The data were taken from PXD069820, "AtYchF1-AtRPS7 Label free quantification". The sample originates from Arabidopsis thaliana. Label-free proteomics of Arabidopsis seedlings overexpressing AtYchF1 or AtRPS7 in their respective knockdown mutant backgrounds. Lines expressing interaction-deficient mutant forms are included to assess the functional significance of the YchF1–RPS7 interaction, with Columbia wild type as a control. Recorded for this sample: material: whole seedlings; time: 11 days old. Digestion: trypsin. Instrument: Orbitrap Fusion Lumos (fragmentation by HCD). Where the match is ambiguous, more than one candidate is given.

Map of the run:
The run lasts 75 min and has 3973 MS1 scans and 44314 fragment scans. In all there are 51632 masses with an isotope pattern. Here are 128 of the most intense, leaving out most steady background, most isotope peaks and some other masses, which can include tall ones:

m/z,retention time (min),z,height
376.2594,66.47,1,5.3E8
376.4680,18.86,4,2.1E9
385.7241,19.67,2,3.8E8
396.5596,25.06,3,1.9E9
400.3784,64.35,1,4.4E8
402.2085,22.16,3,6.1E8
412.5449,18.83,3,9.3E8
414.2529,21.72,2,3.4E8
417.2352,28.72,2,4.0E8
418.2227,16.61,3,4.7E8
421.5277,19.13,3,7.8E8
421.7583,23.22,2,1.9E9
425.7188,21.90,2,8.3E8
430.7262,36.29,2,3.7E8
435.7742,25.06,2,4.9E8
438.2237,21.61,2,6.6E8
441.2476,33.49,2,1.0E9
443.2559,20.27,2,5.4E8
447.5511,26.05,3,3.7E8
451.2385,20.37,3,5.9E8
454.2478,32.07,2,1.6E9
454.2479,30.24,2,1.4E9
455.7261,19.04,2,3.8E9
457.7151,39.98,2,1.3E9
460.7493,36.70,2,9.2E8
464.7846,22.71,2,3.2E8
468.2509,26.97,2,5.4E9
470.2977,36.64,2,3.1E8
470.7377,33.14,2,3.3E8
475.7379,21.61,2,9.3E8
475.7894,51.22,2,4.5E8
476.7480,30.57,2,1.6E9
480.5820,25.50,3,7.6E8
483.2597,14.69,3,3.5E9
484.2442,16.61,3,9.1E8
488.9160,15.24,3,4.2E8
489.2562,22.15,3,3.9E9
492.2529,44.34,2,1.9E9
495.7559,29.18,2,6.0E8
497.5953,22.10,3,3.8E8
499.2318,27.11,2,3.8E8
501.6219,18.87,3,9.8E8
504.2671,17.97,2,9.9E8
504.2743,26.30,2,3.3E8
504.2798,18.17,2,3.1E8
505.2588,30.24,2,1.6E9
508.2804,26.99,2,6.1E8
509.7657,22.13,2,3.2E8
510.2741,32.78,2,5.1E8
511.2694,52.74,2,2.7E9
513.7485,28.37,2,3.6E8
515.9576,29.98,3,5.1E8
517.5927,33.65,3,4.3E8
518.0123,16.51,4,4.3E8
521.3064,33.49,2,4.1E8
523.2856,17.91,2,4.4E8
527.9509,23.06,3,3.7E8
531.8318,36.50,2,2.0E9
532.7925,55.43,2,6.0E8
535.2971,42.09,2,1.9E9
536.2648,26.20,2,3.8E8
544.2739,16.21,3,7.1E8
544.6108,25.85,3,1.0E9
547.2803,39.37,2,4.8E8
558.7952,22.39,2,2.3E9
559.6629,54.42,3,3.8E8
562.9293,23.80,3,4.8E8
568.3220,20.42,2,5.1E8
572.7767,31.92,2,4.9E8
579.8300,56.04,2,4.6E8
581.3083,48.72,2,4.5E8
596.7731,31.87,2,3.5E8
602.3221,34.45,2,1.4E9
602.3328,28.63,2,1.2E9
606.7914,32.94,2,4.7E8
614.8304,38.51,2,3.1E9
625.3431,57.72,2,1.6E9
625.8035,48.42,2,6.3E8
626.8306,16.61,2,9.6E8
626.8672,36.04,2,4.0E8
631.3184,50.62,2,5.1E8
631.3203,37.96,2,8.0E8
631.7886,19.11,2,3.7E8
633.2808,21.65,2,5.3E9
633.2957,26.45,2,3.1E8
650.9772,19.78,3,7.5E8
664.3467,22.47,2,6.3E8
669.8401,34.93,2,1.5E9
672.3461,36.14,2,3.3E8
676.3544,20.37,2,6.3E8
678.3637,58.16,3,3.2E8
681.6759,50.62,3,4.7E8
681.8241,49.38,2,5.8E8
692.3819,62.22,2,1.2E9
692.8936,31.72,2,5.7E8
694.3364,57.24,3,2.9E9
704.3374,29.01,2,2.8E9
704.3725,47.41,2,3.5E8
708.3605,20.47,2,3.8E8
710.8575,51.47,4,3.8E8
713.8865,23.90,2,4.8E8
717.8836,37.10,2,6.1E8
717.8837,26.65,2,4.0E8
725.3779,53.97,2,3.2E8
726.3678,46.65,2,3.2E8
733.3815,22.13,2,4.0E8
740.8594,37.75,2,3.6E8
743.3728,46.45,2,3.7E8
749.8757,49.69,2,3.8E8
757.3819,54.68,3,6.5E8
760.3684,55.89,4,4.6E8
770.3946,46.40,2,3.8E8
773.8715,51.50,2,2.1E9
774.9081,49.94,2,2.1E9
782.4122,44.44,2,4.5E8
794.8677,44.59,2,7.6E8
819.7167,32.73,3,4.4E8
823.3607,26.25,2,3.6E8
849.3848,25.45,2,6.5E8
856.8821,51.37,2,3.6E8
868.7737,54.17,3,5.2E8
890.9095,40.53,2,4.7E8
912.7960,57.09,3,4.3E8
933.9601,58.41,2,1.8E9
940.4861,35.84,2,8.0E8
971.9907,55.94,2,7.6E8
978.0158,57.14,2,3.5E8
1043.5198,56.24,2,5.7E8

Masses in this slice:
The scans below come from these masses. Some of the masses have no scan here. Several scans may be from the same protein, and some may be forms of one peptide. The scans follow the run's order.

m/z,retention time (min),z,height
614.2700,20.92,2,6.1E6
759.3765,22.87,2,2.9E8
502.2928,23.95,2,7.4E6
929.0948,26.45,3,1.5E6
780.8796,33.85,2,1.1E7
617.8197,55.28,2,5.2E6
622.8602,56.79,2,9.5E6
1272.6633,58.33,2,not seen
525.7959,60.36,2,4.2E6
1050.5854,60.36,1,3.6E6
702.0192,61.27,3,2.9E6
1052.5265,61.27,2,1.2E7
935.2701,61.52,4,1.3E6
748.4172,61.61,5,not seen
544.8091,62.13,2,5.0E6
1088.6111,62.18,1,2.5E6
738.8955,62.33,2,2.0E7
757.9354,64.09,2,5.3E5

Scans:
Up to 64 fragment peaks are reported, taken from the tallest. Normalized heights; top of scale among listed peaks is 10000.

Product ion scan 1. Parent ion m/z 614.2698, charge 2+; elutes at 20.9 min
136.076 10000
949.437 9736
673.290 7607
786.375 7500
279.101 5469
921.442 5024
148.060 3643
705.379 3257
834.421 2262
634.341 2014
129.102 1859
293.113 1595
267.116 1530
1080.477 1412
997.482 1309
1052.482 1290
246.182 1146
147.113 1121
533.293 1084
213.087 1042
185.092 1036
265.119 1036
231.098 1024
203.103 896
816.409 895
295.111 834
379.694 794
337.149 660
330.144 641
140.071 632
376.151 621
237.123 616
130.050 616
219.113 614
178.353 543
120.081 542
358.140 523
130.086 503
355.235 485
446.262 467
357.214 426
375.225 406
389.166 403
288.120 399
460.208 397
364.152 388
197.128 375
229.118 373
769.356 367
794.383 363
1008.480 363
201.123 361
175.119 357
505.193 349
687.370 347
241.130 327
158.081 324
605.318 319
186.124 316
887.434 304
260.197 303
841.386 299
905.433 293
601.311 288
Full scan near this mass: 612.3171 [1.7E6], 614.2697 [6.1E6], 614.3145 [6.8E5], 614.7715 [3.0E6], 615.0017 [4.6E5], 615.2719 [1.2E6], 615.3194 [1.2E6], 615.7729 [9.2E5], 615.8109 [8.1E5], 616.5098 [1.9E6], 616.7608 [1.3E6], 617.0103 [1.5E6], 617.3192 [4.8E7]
Sequence: TREGNDLYME (leaning)
Source protein: ATP synthase subunit beta, chloroplastic (atpB, P19366), if the peptide is right
Assignments: y1-H2O at 130.050, Imm-Y at 136.076, y1 at 148.060, int. DL-CO at 201.123, int. DL at 229.118, b2-NH3 at 241.130, int. YM-CO at 267.116, y2 at 279.101, int. YM at 295.111, b6++ at 337.149, b6 at 673.290, b7 at 786.375, a8 at 921.442, b8 at 949.437, a9 at 1052.482, b9 at 1080.477

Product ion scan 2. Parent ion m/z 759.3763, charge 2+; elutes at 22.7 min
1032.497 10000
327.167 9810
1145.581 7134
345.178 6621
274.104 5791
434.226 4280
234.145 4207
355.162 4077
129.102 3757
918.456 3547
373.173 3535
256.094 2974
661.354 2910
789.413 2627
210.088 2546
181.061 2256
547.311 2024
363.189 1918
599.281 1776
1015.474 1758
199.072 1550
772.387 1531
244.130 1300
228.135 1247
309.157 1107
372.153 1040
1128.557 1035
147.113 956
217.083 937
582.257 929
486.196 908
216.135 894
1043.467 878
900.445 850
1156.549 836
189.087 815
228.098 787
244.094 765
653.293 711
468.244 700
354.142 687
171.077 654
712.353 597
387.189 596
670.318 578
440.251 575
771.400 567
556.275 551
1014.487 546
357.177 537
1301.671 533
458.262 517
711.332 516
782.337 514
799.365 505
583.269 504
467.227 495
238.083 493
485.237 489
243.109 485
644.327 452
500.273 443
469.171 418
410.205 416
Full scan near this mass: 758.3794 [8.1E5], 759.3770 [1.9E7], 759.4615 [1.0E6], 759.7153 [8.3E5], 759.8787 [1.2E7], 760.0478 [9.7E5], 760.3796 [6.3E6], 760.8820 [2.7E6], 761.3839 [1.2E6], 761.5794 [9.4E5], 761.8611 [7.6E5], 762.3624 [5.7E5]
Sequence: ESGVINEQNLAESK (tentative); alternatively ESGVINEQNIAESK (tentative)
Source protein: ATP synthase subunit beta, chloroplastic (atpB, P19366)
Assignments for the first candidate: y1-H2O at 129.102, y1 at 147.113, a2 at 189.087, b2-H2O at 199.072, y2-H2O at 216.135, b2 at 217.083, int. IN at 228.135, y2 at 234.145, int. QN at 243.109, int. NE at 244.094, int. SGV at 244.130, b3-H2O at 256.094, b3 at 274.104, y3-H2O at 345.178, int. NEQ-H2O at 354.142, b4-H2O at 355.162, int. INE at 357.177, y3 at 363.189, int. NEQ at 372.153, b4 at 373.173, y4 at 434.226, b5-H2O at 468.244, int. INEQ at 485.237, int. NEQN at 486.196, y5 at 547.311, b6-NH3 at 583.269, y6-NH3 at 644.327, y6 at 661.354, b7-H2O at 711.332, y7-H2O at 771.400, y7-NH3 at 772.387, y7 at 789.413, y8-H2O at 900.445, y8 at 918.456, y9-H2O at 1014.487, y9-NH3 at 1015.474, y9 at 1032.497, y10-NH3 at 1128.557, y10 at 1145.581, y12 at 1301.671

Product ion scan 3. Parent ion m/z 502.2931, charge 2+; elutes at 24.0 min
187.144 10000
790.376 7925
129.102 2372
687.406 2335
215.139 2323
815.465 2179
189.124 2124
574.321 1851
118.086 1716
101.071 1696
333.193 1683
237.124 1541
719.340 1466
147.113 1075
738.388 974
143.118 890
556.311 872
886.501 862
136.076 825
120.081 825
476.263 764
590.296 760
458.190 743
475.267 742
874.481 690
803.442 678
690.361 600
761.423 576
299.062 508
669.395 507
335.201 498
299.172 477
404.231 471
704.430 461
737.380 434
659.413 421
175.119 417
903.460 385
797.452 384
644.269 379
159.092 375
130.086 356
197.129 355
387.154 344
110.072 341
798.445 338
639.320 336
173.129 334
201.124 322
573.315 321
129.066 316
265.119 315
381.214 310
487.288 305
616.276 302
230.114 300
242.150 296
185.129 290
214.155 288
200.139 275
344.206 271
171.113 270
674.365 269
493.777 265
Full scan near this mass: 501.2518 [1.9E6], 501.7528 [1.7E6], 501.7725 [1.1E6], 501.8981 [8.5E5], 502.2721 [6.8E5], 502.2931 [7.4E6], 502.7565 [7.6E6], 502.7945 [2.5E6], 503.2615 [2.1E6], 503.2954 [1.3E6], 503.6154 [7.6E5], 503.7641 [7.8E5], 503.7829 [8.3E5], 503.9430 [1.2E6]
Sequence: KGSITSIQAV (confident)
Source protein: ATP synthase subunit beta, chloroplastic (atpB, P19366)
Assignments: Imm-Q at 101.071, y1 at 118.086, y2-H2O at 171.113, y2 at 189.124, y3-H2O at 299.172, b7-H2O++ at 335.201, b7++ at 344.206, b5 at 487.288, prec-NH3++ at 493.777, b6-H2O at 556.311, b6 at 574.321, a7 at 659.413, b7-H2O at 669.395, b7 at 687.406, b8-H2O at 797.452, b8-NH3 at 798.445, b8 at 815.465, b9 at 886.501

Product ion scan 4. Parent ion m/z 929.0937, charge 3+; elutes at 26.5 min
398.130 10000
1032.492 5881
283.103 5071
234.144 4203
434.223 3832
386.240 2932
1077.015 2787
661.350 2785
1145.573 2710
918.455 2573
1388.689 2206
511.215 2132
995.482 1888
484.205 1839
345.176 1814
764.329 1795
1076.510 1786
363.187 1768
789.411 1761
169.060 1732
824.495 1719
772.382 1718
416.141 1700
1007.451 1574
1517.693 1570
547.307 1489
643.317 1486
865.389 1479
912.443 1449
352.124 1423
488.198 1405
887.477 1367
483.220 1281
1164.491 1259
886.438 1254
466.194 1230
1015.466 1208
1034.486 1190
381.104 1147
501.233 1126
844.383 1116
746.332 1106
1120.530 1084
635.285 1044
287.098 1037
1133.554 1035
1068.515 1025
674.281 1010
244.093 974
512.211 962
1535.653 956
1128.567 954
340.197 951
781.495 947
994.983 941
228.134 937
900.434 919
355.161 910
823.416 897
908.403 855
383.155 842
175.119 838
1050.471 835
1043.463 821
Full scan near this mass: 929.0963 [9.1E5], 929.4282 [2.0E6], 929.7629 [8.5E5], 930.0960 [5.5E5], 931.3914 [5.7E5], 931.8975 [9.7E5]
Sequence: EGNDLYME[+57.0215]MKESGVINEQNLAESK (tentative); alternatively EGNDLYMEMKE[+57.0215]SGVINEQNLAESK (doubtful); alternatively EGNDLYMEM[+57.0215]KESGVINEQNLAESK (doubtful); alternatively EGNDLYM[+57.0215]EMKESGVINEQNLAESK (doubtful)
Source protein: ATP synthase subunit beta, chloroplastic (atpB, P19366), if the peptide is right
Assignments for the first candidate: b2-H2O at 169.060, int. IN at 228.134, y2 at 234.144, int. NE at 244.093, b3-H2O at 283.103, int. GND at 287.098, y3-H2O at 345.176, y3 at 363.187, b4-H2O at 398.130, b4 at 416.141, y4 at 434.223, b5-H2O at 511.215, y5 at 547.307, y6 at 661.350, b6-H2O at 674.281, y7-NH3 at 772.382, y7 at 789.411, y15++ at 823.416, y8-H2O at 900.434, y8 at 918.455, y9-NH3 at 1015.466, y9 at 1032.492, y10 at 1145.573, y13 at 1388.689

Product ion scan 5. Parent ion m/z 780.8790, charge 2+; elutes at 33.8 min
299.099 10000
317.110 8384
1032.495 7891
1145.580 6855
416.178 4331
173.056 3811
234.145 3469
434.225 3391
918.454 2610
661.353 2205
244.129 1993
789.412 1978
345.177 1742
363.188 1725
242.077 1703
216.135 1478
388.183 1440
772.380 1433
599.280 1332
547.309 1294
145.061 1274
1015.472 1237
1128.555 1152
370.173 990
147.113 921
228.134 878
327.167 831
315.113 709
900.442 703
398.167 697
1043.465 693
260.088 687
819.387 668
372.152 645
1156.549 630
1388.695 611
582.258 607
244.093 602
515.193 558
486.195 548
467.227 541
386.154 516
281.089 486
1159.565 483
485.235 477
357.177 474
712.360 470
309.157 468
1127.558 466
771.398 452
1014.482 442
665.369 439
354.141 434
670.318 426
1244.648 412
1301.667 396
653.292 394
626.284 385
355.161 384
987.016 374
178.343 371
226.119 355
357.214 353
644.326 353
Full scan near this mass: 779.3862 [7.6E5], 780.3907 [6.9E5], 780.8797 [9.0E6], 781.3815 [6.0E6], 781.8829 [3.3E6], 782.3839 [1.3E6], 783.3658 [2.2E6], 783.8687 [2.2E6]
Sequence: [+43.0058]-ESGVINEQNLAESK (tentative); alternatively [+43.0058]-ESGVINEQNIAESK (tentative)
Source protein: ATP synthase subunit beta, chloroplastic (atpB, P19366)
Assignments for the first candidate: a1 at 145.061, y1 at 147.113, b1 at 173.056, y2-H2O at 216.135, int. SGV-H2O at 226.119, int. IN at 228.134, y2 at 234.145, b2-H2O at 242.077, int. NE at 244.093, int. SGV at 244.129, b2 at 260.088, b3-H2O at 299.099, b3 at 317.110, y3-H2O at 345.177, int. NEQ-H2O at 354.141, int. INE at 357.177, int. SGVI at 357.214, y3 at 363.188, int. NEQ at 372.152, a4 at 388.183, b4-H2O at 398.167, b4 at 416.178, y4 at 434.225, int. INEQ at 485.235, int. NEQN at 486.195, y5 at 547.309, b6-NH3 at 626.284, y6-NH3 at 644.326, y6 at 661.353, y7-H2O at 771.398, y7 at 789.412, y8-H2O at 900.442, y8 at 918.454, y9-H2O at 1014.482, y9-NH3 at 1015.472, y9 at 1032.495, y10-NH3 at 1128.555, y10 at 1145.580, y11 at 1244.648, y12 at 1301.667, y13 at 1388.695

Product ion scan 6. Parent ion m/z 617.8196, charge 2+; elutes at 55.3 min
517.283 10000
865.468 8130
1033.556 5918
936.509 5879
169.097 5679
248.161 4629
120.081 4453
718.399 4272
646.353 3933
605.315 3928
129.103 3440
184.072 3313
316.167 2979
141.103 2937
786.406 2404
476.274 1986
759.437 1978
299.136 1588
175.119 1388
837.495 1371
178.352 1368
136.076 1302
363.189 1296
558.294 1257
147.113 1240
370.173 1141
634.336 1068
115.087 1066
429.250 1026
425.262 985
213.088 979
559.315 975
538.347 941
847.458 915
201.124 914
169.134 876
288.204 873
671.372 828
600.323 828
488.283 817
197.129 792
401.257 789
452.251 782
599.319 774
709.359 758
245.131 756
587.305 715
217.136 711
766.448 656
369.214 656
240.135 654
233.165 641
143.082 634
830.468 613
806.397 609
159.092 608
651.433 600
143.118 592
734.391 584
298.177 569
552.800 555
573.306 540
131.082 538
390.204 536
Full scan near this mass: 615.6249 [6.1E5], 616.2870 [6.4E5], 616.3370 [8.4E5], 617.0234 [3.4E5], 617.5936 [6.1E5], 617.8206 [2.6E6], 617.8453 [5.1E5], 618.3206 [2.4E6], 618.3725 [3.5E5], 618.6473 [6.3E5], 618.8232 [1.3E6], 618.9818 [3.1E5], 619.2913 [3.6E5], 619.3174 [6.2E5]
Sequence: [+43.0058]-SAPAFIELDTK (fairly confident)
Source protein: ATP synthase subunit beta, chloroplastic (atpB, P19366)
Assignments: Imm-F at 120.081, y1-H2O at 129.103, int. AP-CO at 141.103, y1 at 147.113, int. AP at 169.097, b2-H2O at 184.072, int. APA at 240.135, y2 at 248.161, b3 at 299.136, int. PAF at 316.167, y3 at 363.189, b4 at 370.173, int. FIE at 390.204, int. PAFI at 429.250, y4 at 476.274, y9++ at 517.283, y10++ at 552.800, int. PAFIE at 558.294, y5-H2O at 587.305, y5 at 605.315, y6 at 718.399, y7-H2O at 847.458, y7 at 865.468, y8 at 936.509, y9 at 1033.556

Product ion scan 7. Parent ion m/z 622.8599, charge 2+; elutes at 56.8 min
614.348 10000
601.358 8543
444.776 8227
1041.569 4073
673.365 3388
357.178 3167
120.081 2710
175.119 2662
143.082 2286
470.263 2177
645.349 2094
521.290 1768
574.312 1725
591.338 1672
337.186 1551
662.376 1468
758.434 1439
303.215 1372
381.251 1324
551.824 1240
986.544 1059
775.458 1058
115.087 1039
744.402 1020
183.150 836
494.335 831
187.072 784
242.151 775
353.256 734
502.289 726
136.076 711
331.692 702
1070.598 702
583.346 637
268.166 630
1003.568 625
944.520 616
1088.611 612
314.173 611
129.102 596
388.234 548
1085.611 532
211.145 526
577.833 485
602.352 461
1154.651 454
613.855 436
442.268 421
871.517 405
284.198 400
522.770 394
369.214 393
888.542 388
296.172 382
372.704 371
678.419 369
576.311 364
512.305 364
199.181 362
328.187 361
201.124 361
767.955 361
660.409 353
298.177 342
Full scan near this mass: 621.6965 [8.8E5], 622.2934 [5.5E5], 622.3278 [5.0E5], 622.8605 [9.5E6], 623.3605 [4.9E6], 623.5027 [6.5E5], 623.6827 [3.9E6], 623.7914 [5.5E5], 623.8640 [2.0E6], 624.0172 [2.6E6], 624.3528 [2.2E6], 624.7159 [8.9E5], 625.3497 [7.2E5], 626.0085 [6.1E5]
Sequence: [+43.0058]-VVDLLAPYRR (fairly confident)
Source protein: ATP synthase subunit beta, chloroplastic (atpB, P19366)
Assignments: a1 at 115.087, Imm-Y at 136.076, b1 at 143.082, y1 at 175.119, b2 at 242.151, int. VDL at 328.187, y5++ at 331.692, b3 at 357.178, y6++ at 388.234, a4 at 442.268, y7++ at 444.776, b4 at 470.263, y8++ at 502.289, y9++ at 551.824, y4-NH3 at 574.312, b5 at 583.346, y4 at 591.338, prec-H2O++ at 613.855, prec-NH3++ at 614.348, y5-NH3 at 645.349, y5 at 662.376, y6-NH3 at 758.434, y6 at 775.458, y7-NH3 at 871.517, y7 at 888.542, y8-NH3 at 986.544, y8 at 1003.568, b9 at 1070.598, y9-NH3 at 1085.611

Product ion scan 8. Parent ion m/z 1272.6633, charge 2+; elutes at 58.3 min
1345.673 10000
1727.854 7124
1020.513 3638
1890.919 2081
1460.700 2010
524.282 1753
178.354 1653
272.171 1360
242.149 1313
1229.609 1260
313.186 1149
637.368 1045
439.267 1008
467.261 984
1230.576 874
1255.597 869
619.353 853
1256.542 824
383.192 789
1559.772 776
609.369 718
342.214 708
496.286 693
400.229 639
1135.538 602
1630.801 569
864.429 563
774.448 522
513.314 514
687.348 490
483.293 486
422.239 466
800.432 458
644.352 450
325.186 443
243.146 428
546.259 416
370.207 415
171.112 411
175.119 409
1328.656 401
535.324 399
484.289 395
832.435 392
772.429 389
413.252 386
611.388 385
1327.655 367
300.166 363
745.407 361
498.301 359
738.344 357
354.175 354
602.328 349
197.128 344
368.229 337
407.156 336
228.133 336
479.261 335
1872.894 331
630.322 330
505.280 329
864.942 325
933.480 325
Sequence: GLAAK[+43.0058]GIYPAVDPLDSTSTMLQPR (fairly confident)
Source protein: ATP synthase subunit beta, chloroplastic (atpB, P19366)
Assignments: b2 at 171.112, y1 at 175.119, b3 at 242.149, int. AK[+43.0058] at 243.146, y2 at 272.171, int. AK[+43.0058]G at 300.166, b4 at 313.186, int. K[+43.0058]GI at 342.214, int. PAVD at 383.192, y3 at 400.229, int. AK[+43.0058]GI at 413.252, b5-NH3 at 467.261, b5 at 484.289, y4-NH3 at 496.286, y4 at 513.314, b6-NH3 at 524.282, b7-NH3 at 637.368, y5 at 644.352, y6 at 745.407, b8-NH3 at 800.432, y7 at 832.435, y16++ at 864.429, y8 at 933.480, y9 at 1020.513, y10 at 1135.538, y12-H2O at 1327.655, y12-NH3 at 1328.656, y12 at 1345.673, y13 at 1460.700, y14 at 1559.772, y15 at 1630.801, y16 at 1727.854, y17-H2O at 1872.894, y17 at 1890.919

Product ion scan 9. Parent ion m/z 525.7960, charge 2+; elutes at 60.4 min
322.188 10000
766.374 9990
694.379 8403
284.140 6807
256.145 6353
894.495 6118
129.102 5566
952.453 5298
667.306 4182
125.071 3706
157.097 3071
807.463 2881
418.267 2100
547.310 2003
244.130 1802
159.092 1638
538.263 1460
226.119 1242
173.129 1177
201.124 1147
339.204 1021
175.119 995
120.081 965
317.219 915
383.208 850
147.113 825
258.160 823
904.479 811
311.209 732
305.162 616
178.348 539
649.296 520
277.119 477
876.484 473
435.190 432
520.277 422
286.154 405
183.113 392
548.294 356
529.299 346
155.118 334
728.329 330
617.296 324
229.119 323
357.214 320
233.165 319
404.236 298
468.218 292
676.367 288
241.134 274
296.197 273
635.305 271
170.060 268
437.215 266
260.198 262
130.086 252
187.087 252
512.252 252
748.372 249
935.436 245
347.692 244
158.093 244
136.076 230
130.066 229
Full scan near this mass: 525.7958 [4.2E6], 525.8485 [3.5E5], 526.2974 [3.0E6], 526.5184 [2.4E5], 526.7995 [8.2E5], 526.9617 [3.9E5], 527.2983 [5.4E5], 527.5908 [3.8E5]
Sequence: [+43.0058]-LSIFETGIK (fairly confident)
Source protein: ATP synthase subunit beta, chloroplastic (atpB, P19366)
Assignments: Imm-F at 120.081, a1 at 129.102, y1-NH3 at 130.086, y1 at 147.113, b1 at 157.097, y4-NH3++ at 201.124, b2-H2O at 226.119, b2 at 244.130, y2 at 260.198, y3 at 317.219, b3-H2O at 339.204, y6++ at 347.692, b3 at 357.214, y7++ at 404.236, y4 at 418.267, int. FETG at 435.190, y5-H2O at 529.299, y5 at 547.310, y6-H2O at 676.367, y6 at 694.379, y7 at 807.463, y8-H2O at 876.484, y8 at 894.495, b8 at 904.479

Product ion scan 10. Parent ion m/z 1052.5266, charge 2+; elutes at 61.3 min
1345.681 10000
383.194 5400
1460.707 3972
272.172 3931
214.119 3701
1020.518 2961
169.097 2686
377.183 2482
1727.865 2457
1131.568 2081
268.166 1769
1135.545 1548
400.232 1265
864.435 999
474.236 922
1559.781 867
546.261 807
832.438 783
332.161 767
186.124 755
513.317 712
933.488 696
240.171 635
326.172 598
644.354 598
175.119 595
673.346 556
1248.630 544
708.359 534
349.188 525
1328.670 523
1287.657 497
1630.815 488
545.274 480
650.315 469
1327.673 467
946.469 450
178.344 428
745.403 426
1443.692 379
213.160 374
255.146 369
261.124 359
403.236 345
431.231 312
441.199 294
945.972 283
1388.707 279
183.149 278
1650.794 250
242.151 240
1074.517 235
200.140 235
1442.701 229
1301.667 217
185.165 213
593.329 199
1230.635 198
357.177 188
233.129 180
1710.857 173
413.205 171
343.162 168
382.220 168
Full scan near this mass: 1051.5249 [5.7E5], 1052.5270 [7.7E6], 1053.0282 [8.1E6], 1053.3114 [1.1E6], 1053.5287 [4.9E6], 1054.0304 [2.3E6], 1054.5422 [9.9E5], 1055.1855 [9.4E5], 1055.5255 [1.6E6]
Relative to scan 8, this peptide measures about 440.27 Da lighter. The peaks in common include scan 8's y8, y9, y10, y12, y14, y15, y16 and y16++.
Sequence: [+43.0058]-GIYPAVDPLDSTSTMLQPR (fairly confident)
Source protein: ATP synthase subunit beta, chloroplastic (atpB, P19366)
Assignments: int. PA at 169.097, y1 at 175.119, a2 at 186.124, b2 at 214.119, int. YP-CO at 233.129, int. LQ at 242.151, y2-NH3 at 255.146, int. YP at 261.124, int. PAV at 268.166, y2 at 272.172, int. DPL at 326.172, int. YPA at 332.161, a3 at 349.188, b3 at 377.183, y3-H2O at 382.220, int. PAVD at 383.194, y3 at 400.232, int. PLDS at 413.205, int. YPAV at 431.231, int. DPLD at 441.199, b4 at 474.236, y4 at 513.317, b5 at 545.274, int. PAVDPL at 593.329, y5 at 644.354, y12++ at 673.346, y6 at 745.403, y7 at 832.438, y16++ at 864.435, y8 at 933.488, y17++ at 945.972, y17++ 13C at 946.469, y9 at 1020.518, y10 at 1135.545, y11 at 1248.630, y12-H2O at 1327.673, y12-H2O 13C at 1328.670, y12 at 1345.681, y13-NH3 at 1443.692, b14 at 1460.707, y14 at 1559.781, y15 at 1630.815, y16-NH3 at 1710.857, y16 at 1727.865

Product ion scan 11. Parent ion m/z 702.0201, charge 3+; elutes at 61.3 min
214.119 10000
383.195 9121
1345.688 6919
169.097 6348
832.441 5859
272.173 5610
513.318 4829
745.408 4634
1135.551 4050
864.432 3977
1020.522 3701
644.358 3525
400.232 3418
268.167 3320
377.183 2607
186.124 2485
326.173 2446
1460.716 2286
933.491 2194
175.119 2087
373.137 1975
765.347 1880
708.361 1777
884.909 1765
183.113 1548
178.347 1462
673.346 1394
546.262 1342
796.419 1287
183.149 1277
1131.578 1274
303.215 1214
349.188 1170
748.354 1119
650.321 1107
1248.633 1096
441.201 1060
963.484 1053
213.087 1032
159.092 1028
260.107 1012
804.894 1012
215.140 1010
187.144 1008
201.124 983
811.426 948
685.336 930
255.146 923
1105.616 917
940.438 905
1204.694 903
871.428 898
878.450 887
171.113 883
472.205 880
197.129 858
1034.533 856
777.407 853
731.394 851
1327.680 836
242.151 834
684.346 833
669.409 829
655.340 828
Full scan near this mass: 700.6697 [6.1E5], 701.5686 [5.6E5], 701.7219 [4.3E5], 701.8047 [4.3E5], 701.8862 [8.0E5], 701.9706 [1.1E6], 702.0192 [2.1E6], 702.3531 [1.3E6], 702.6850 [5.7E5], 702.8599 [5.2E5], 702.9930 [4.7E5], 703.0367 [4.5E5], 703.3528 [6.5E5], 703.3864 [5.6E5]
Same neutral mass as scan 10, in a different charge state and at about the same time. Recurring here: scan 10's y7, y8, y9, y10, y11, y12, y12++ and y16++.
Sequence: [+43.0058]-GIYPAVDPLDSTSTMLQPR (leaning)
Source protein: ATP synthase subunit beta, chloroplastic (atpB, P19366), if the peptide is right
Assignments: int. PA at 169.097, int. AV at 171.113, y1 at 175.119, a2 at 186.124, int. DP at 213.087, b2 at 214.119, int. LQ at 242.151, y2-NH3 at 255.146, int. PAV at 268.167, y2 at 272.173, int. DPL at 326.173, a3 at 349.188, b3 at 377.183, int. PAVD at 383.195, y3 at 400.232, int. DPLD at 441.201, y4 at 513.318, y5 at 644.358, y12++ at 673.346, y6 at 745.408, y7 at 832.441, y16++ at 864.432, y8 at 933.491, y9 at 1020.522, y10 at 1135.551, y11 at 1248.633, y12-H2O at 1327.680, y12 at 1345.688, b14 at 1460.716

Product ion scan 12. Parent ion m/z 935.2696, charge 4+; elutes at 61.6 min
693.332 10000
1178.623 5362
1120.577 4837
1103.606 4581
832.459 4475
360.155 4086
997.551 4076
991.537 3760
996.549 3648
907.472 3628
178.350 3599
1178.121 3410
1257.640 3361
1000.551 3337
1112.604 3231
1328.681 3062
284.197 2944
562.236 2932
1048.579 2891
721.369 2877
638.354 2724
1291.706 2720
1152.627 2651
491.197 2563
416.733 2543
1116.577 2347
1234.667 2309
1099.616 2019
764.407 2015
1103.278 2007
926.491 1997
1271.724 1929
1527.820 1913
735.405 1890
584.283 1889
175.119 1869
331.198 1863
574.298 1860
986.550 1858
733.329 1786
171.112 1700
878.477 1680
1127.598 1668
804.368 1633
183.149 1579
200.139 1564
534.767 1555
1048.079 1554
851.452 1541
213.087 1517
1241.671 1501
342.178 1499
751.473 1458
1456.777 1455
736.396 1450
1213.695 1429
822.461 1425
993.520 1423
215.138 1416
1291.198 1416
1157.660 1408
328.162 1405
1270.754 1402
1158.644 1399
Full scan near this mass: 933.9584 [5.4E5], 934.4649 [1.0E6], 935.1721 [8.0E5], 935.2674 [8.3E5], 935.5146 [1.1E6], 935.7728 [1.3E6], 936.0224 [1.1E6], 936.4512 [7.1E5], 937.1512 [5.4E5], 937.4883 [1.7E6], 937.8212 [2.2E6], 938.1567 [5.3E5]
Sequence: IGLFGGAGVGKTVLIMELINNIAKAHGGVSVFGGVGER (fairly confident)
Source protein: ATP synthase subunit beta, chloroplastic (atpB, P19366)
Assignments: b2 at 171.112, y1 at 175.119, b3 at 284.197, int. INN at 342.178, y6 at 574.298, y7 at 721.369, y16++ at 764.407, b17++ at 822.461, y9 at 907.472, y19-NH3++ at 926.491, y20++ at 991.537, y21++ at 1048.079, y21++ 13C at 1048.579, y34+++ at 1103.278, y22-H2O++ at 1103.606, y22++ at 1112.604, y12 at 1120.577, b13 at 1157.660, y23++ at 1178.121, y23++ 13C at 1178.623, y24++ at 1234.667, y13 at 1257.640, b14 at 1270.754, y25++ at 1291.198, y25++ 13C at 1291.706, y14 at 1328.681, y15 at 1456.777, y16 at 1527.820

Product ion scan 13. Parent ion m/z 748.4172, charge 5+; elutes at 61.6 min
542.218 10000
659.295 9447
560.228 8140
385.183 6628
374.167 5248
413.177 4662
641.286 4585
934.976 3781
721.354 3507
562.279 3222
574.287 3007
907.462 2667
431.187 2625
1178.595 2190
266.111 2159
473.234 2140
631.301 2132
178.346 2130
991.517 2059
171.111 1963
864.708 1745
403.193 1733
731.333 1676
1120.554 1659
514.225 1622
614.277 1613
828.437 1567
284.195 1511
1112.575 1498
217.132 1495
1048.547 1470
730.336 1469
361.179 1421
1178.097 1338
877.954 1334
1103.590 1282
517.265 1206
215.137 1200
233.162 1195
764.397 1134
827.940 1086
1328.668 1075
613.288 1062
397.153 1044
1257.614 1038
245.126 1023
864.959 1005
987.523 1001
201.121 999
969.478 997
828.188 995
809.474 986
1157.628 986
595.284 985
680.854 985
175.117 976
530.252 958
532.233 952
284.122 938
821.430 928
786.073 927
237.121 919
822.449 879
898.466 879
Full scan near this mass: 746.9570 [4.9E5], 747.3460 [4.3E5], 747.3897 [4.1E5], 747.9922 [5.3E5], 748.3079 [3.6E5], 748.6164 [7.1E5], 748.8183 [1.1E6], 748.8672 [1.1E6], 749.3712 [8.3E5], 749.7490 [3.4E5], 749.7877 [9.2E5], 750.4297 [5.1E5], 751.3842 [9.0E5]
The same neutral mass as scan 12, at another charge and at about the same time. The peaks in common include scan 12's y7, y9, y12, y13, y14, y16++, y20++ and y23++.
Sequence: IGLFGGAGVGKTVLIMELINNIAKAHGGVSVFGGVGER (fairly confident)
Source protein: ATP synthase subunit beta, chloroplastic (atpB, P19366)
Assignments: b2 at 171.111, y1 at 175.117, b3 at 284.195, y3 at 361.179, int. IME at 374.167, y5 at 517.265, y6 at 574.287, y7 at 721.354, y16++ at 764.397, b17++ at 822.449, y18++ at 877.954, y9 at 907.462, y19++ at 934.976, y20++ at 991.517, y22-H2O++ at 1103.590, y22++ at 1112.575, y12 at 1120.554, y23++ at 1178.097, y23++ 13C at 1178.595, y13 at 1257.614, y14 at 1328.668

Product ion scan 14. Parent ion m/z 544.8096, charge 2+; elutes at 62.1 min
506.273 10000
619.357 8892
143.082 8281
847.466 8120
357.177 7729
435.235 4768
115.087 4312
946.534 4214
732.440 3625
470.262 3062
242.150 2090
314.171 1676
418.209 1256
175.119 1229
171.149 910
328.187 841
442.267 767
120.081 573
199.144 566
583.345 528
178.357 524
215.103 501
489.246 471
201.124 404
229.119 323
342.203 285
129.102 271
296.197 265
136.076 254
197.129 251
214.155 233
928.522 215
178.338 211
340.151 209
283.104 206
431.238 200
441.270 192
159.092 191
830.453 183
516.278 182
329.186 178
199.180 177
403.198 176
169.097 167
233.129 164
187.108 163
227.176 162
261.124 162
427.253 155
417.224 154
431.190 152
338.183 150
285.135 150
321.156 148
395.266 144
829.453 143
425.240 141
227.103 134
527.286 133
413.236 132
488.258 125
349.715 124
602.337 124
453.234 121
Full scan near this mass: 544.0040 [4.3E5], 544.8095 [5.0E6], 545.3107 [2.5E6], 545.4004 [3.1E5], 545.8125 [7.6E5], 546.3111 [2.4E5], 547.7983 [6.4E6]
Against scan 7, the neutral mass is about 156.10 Da lighter. Recurring here: scan 7's b1, b2, b3, b4, b5 and y1. Shifted by that mass: that scan's y4 to 435.235 (y3 here), y5 to 506.273 (y4 here), y6 to 619.357 (y5 here), y7 to 732.440 (y6 here), y8 to 847.466 (y7 here).
Sequence: [+43.0058]-VVDLLAPYR (fairly confident)
Source protein: ATP synthase subunit beta, chloroplastic (atpB, P19366)
Assignments: a1 at 115.087, Imm-Y at 136.076, b1 at 143.082, int. AP at 169.097, y1 at 175.119, int. VD-CO at 187.108, int. LL-CO at 199.180, int. DL-CO at 201.124, a2 at 214.155, int. VD at 215.103, int. LL at 227.176, int. DL at 229.119, int. PY-CO at 233.129, b2 at 242.150, int. PY at 261.124, y2-NH3 at 321.156, int. VDL at 328.187, a3 at 329.186, y2 at 338.183, int. DLL at 342.203, b3 at 357.177, int. LLAP at 395.266, y3-H2O at 417.224, y3-NH3 at 418.209, y3 at 435.235, int. VDLL at 441.270, a4 at 442.267, b4 at 470.262, y4-H2O at 488.258, y4-NH3 at 489.246, y4 at 506.273, b5 at 583.345, y5 at 619.357, y6 at 732.440, y7-H2O at 829.453, y7 at 847.466, y8-H2O at 928.522, y8 at 946.534

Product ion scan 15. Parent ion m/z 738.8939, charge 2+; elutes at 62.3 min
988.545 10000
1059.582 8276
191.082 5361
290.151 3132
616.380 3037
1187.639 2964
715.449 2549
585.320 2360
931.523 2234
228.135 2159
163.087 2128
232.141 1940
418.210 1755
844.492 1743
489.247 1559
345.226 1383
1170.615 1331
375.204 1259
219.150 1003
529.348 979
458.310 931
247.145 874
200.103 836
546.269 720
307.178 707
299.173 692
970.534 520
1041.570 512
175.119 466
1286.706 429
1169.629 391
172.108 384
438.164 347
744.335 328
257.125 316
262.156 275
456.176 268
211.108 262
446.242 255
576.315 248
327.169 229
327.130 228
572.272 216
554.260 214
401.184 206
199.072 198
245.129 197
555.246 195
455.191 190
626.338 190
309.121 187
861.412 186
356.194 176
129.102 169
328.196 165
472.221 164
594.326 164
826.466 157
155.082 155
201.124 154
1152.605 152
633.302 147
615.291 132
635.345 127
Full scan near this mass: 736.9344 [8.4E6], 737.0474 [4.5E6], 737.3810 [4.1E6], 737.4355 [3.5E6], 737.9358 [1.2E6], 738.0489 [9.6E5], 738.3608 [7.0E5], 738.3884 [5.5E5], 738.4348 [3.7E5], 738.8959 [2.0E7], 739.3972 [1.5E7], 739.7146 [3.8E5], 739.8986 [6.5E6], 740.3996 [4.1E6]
Sequence: [+43.0058]-FVQAGSEVSALLGR (leaning)
Source protein: ATP synthase subunit beta, chloroplastic (atpB, P19366), if the peptide is right
Assignments: a1 at 163.087, int. QA-CO at 172.108, y1 at 175.119, b1 at 191.082, int. QA at 200.103, int. VQ at 228.135, y2 at 232.141, int. QAG at 257.125, a2 at 262.156, b2 at 290.151, int. VQA at 299.173, y3-NH3 at 328.196, y3 at 345.226, int. VQAG at 356.194, b3-NH3 at 401.184, b3 at 418.210, y4 at 458.310, b4-NH3 at 472.221, b4 at 489.247, y5 at 529.348, b5 at 546.269, y12-H2O++ at 585.320, y12++ at 594.326, b6-H2O at 615.291, y6 at 616.380, b6 at 633.302, y13-NH3++ at 635.345, y7 at 715.449, b7-H2O at 744.335, y8 at 844.492, b8 at 861.412, y9 at 931.523, y10-H2O at 970.534, y10 at 988.545, y11-H2O at 1041.570, y11 at 1059.582, y12-H2O at 1169.629, y12-NH3 at 1170.615, y12 at 1187.639, y13 at 1286.706

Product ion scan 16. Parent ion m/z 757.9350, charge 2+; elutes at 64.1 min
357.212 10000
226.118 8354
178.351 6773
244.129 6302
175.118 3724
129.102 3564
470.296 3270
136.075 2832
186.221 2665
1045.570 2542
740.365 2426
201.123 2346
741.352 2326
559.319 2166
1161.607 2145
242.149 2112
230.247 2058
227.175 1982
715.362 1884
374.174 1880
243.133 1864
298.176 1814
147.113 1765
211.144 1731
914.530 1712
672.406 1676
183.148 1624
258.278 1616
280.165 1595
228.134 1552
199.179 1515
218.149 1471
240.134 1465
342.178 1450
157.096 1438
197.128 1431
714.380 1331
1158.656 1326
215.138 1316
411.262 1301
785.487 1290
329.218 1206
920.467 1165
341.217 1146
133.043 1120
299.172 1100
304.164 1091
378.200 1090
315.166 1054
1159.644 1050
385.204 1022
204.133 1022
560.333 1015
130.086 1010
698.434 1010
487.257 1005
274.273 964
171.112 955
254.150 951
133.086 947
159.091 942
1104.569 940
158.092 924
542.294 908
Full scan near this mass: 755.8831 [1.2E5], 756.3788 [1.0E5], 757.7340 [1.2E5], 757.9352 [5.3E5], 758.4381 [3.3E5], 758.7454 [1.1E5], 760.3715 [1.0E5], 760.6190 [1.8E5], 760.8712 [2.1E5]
Sequence: [+43.0058]-TVLIMELINNIAK (fairly confident)
Source protein: ATP synthase subunit beta, chloroplastic (atpB, P19366)
Assignments: y1-H2O at 129.102, y1-NH3 at 130.086, y1 at 147.113, y2-NH3 at 201.123, y2 at 218.149, b2-H2O at 226.118, b2 at 244.129, int. NIA at 299.172, a3 at 329.218, int. LIN at 341.217, int. INN at 342.178, b3 at 357.212, int. IME at 374.174, b4 at 470.296, int. LIME at 487.257, y5-NH3 at 542.294, y5 at 559.319, y6 at 672.406, y7 at 785.487, y8 at 914.530, y9 at 1045.570, y10 at 1158.656

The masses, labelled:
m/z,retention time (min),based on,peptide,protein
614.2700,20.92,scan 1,TREGNDLYME (uncertain),"atpB, if the peptide is right"
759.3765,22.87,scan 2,ESGVINEQNLAESK (I or L uncertain),atpB
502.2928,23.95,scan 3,KGSITSIQAV,atpB
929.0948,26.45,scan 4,EGNDLYME[+57.0215]MKESGVINEQNLAESK (uncertain),"atpB, if the peptide is right"
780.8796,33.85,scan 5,[+43.0058]-ESGVINEQNLAESK (I or L uncertain),atpB
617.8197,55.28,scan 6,[+43.0058]-SAPAFIELDTK,atpB
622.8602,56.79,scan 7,[+43.0058]-VVDLLAPYRR,atpB
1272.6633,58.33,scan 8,GLAAK[+43.0058]GIYPAVDPLDSTSTMLQPR,atpB
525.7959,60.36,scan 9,[+43.0058]-LSIFETGIK,atpB
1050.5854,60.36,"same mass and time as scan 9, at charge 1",[+43.0058]-LSIFETGIK,atpB
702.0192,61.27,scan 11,[+43.0058]-GIYPAVDPLDSTSTMLQPR (uncertain),"atpB, if the peptide is right"
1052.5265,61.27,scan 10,[+43.0058]-GIYPAVDPLDSTSTMLQPR,atpB
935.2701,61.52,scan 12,IGLFGGAGVGKTVLIMELINNIAKAHGGVSVFGGVGER,atpB
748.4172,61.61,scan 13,IGLFGGAGVGKTVLIMELINNIAKAHGGVSVFGGVGER,atpB
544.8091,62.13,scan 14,[+43.0058]-VVDLLAPYR,atpB
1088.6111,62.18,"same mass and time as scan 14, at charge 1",[+43.0058]-VVDLLAPYR,atpB
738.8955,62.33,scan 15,[+43.0058]-FVQAGSEVSALLGR (uncertain),"atpB, if the peptide is right"
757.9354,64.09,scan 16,[+43.0058]-TVLIMELINNIAK,atpB

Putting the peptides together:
- Scans 2, 3, 5, 6, 7, 8, 9, 10, 12, 13, 14 and 16: 10 peptides of ATP synthase subunit beta, chloroplastic (atpB, P19366). These scans cover residues 135-164, 168-205, 218-231, 318-327 and 355-378 of its 498 residues. Scans 1, 4, 11 and 15 may belong here too.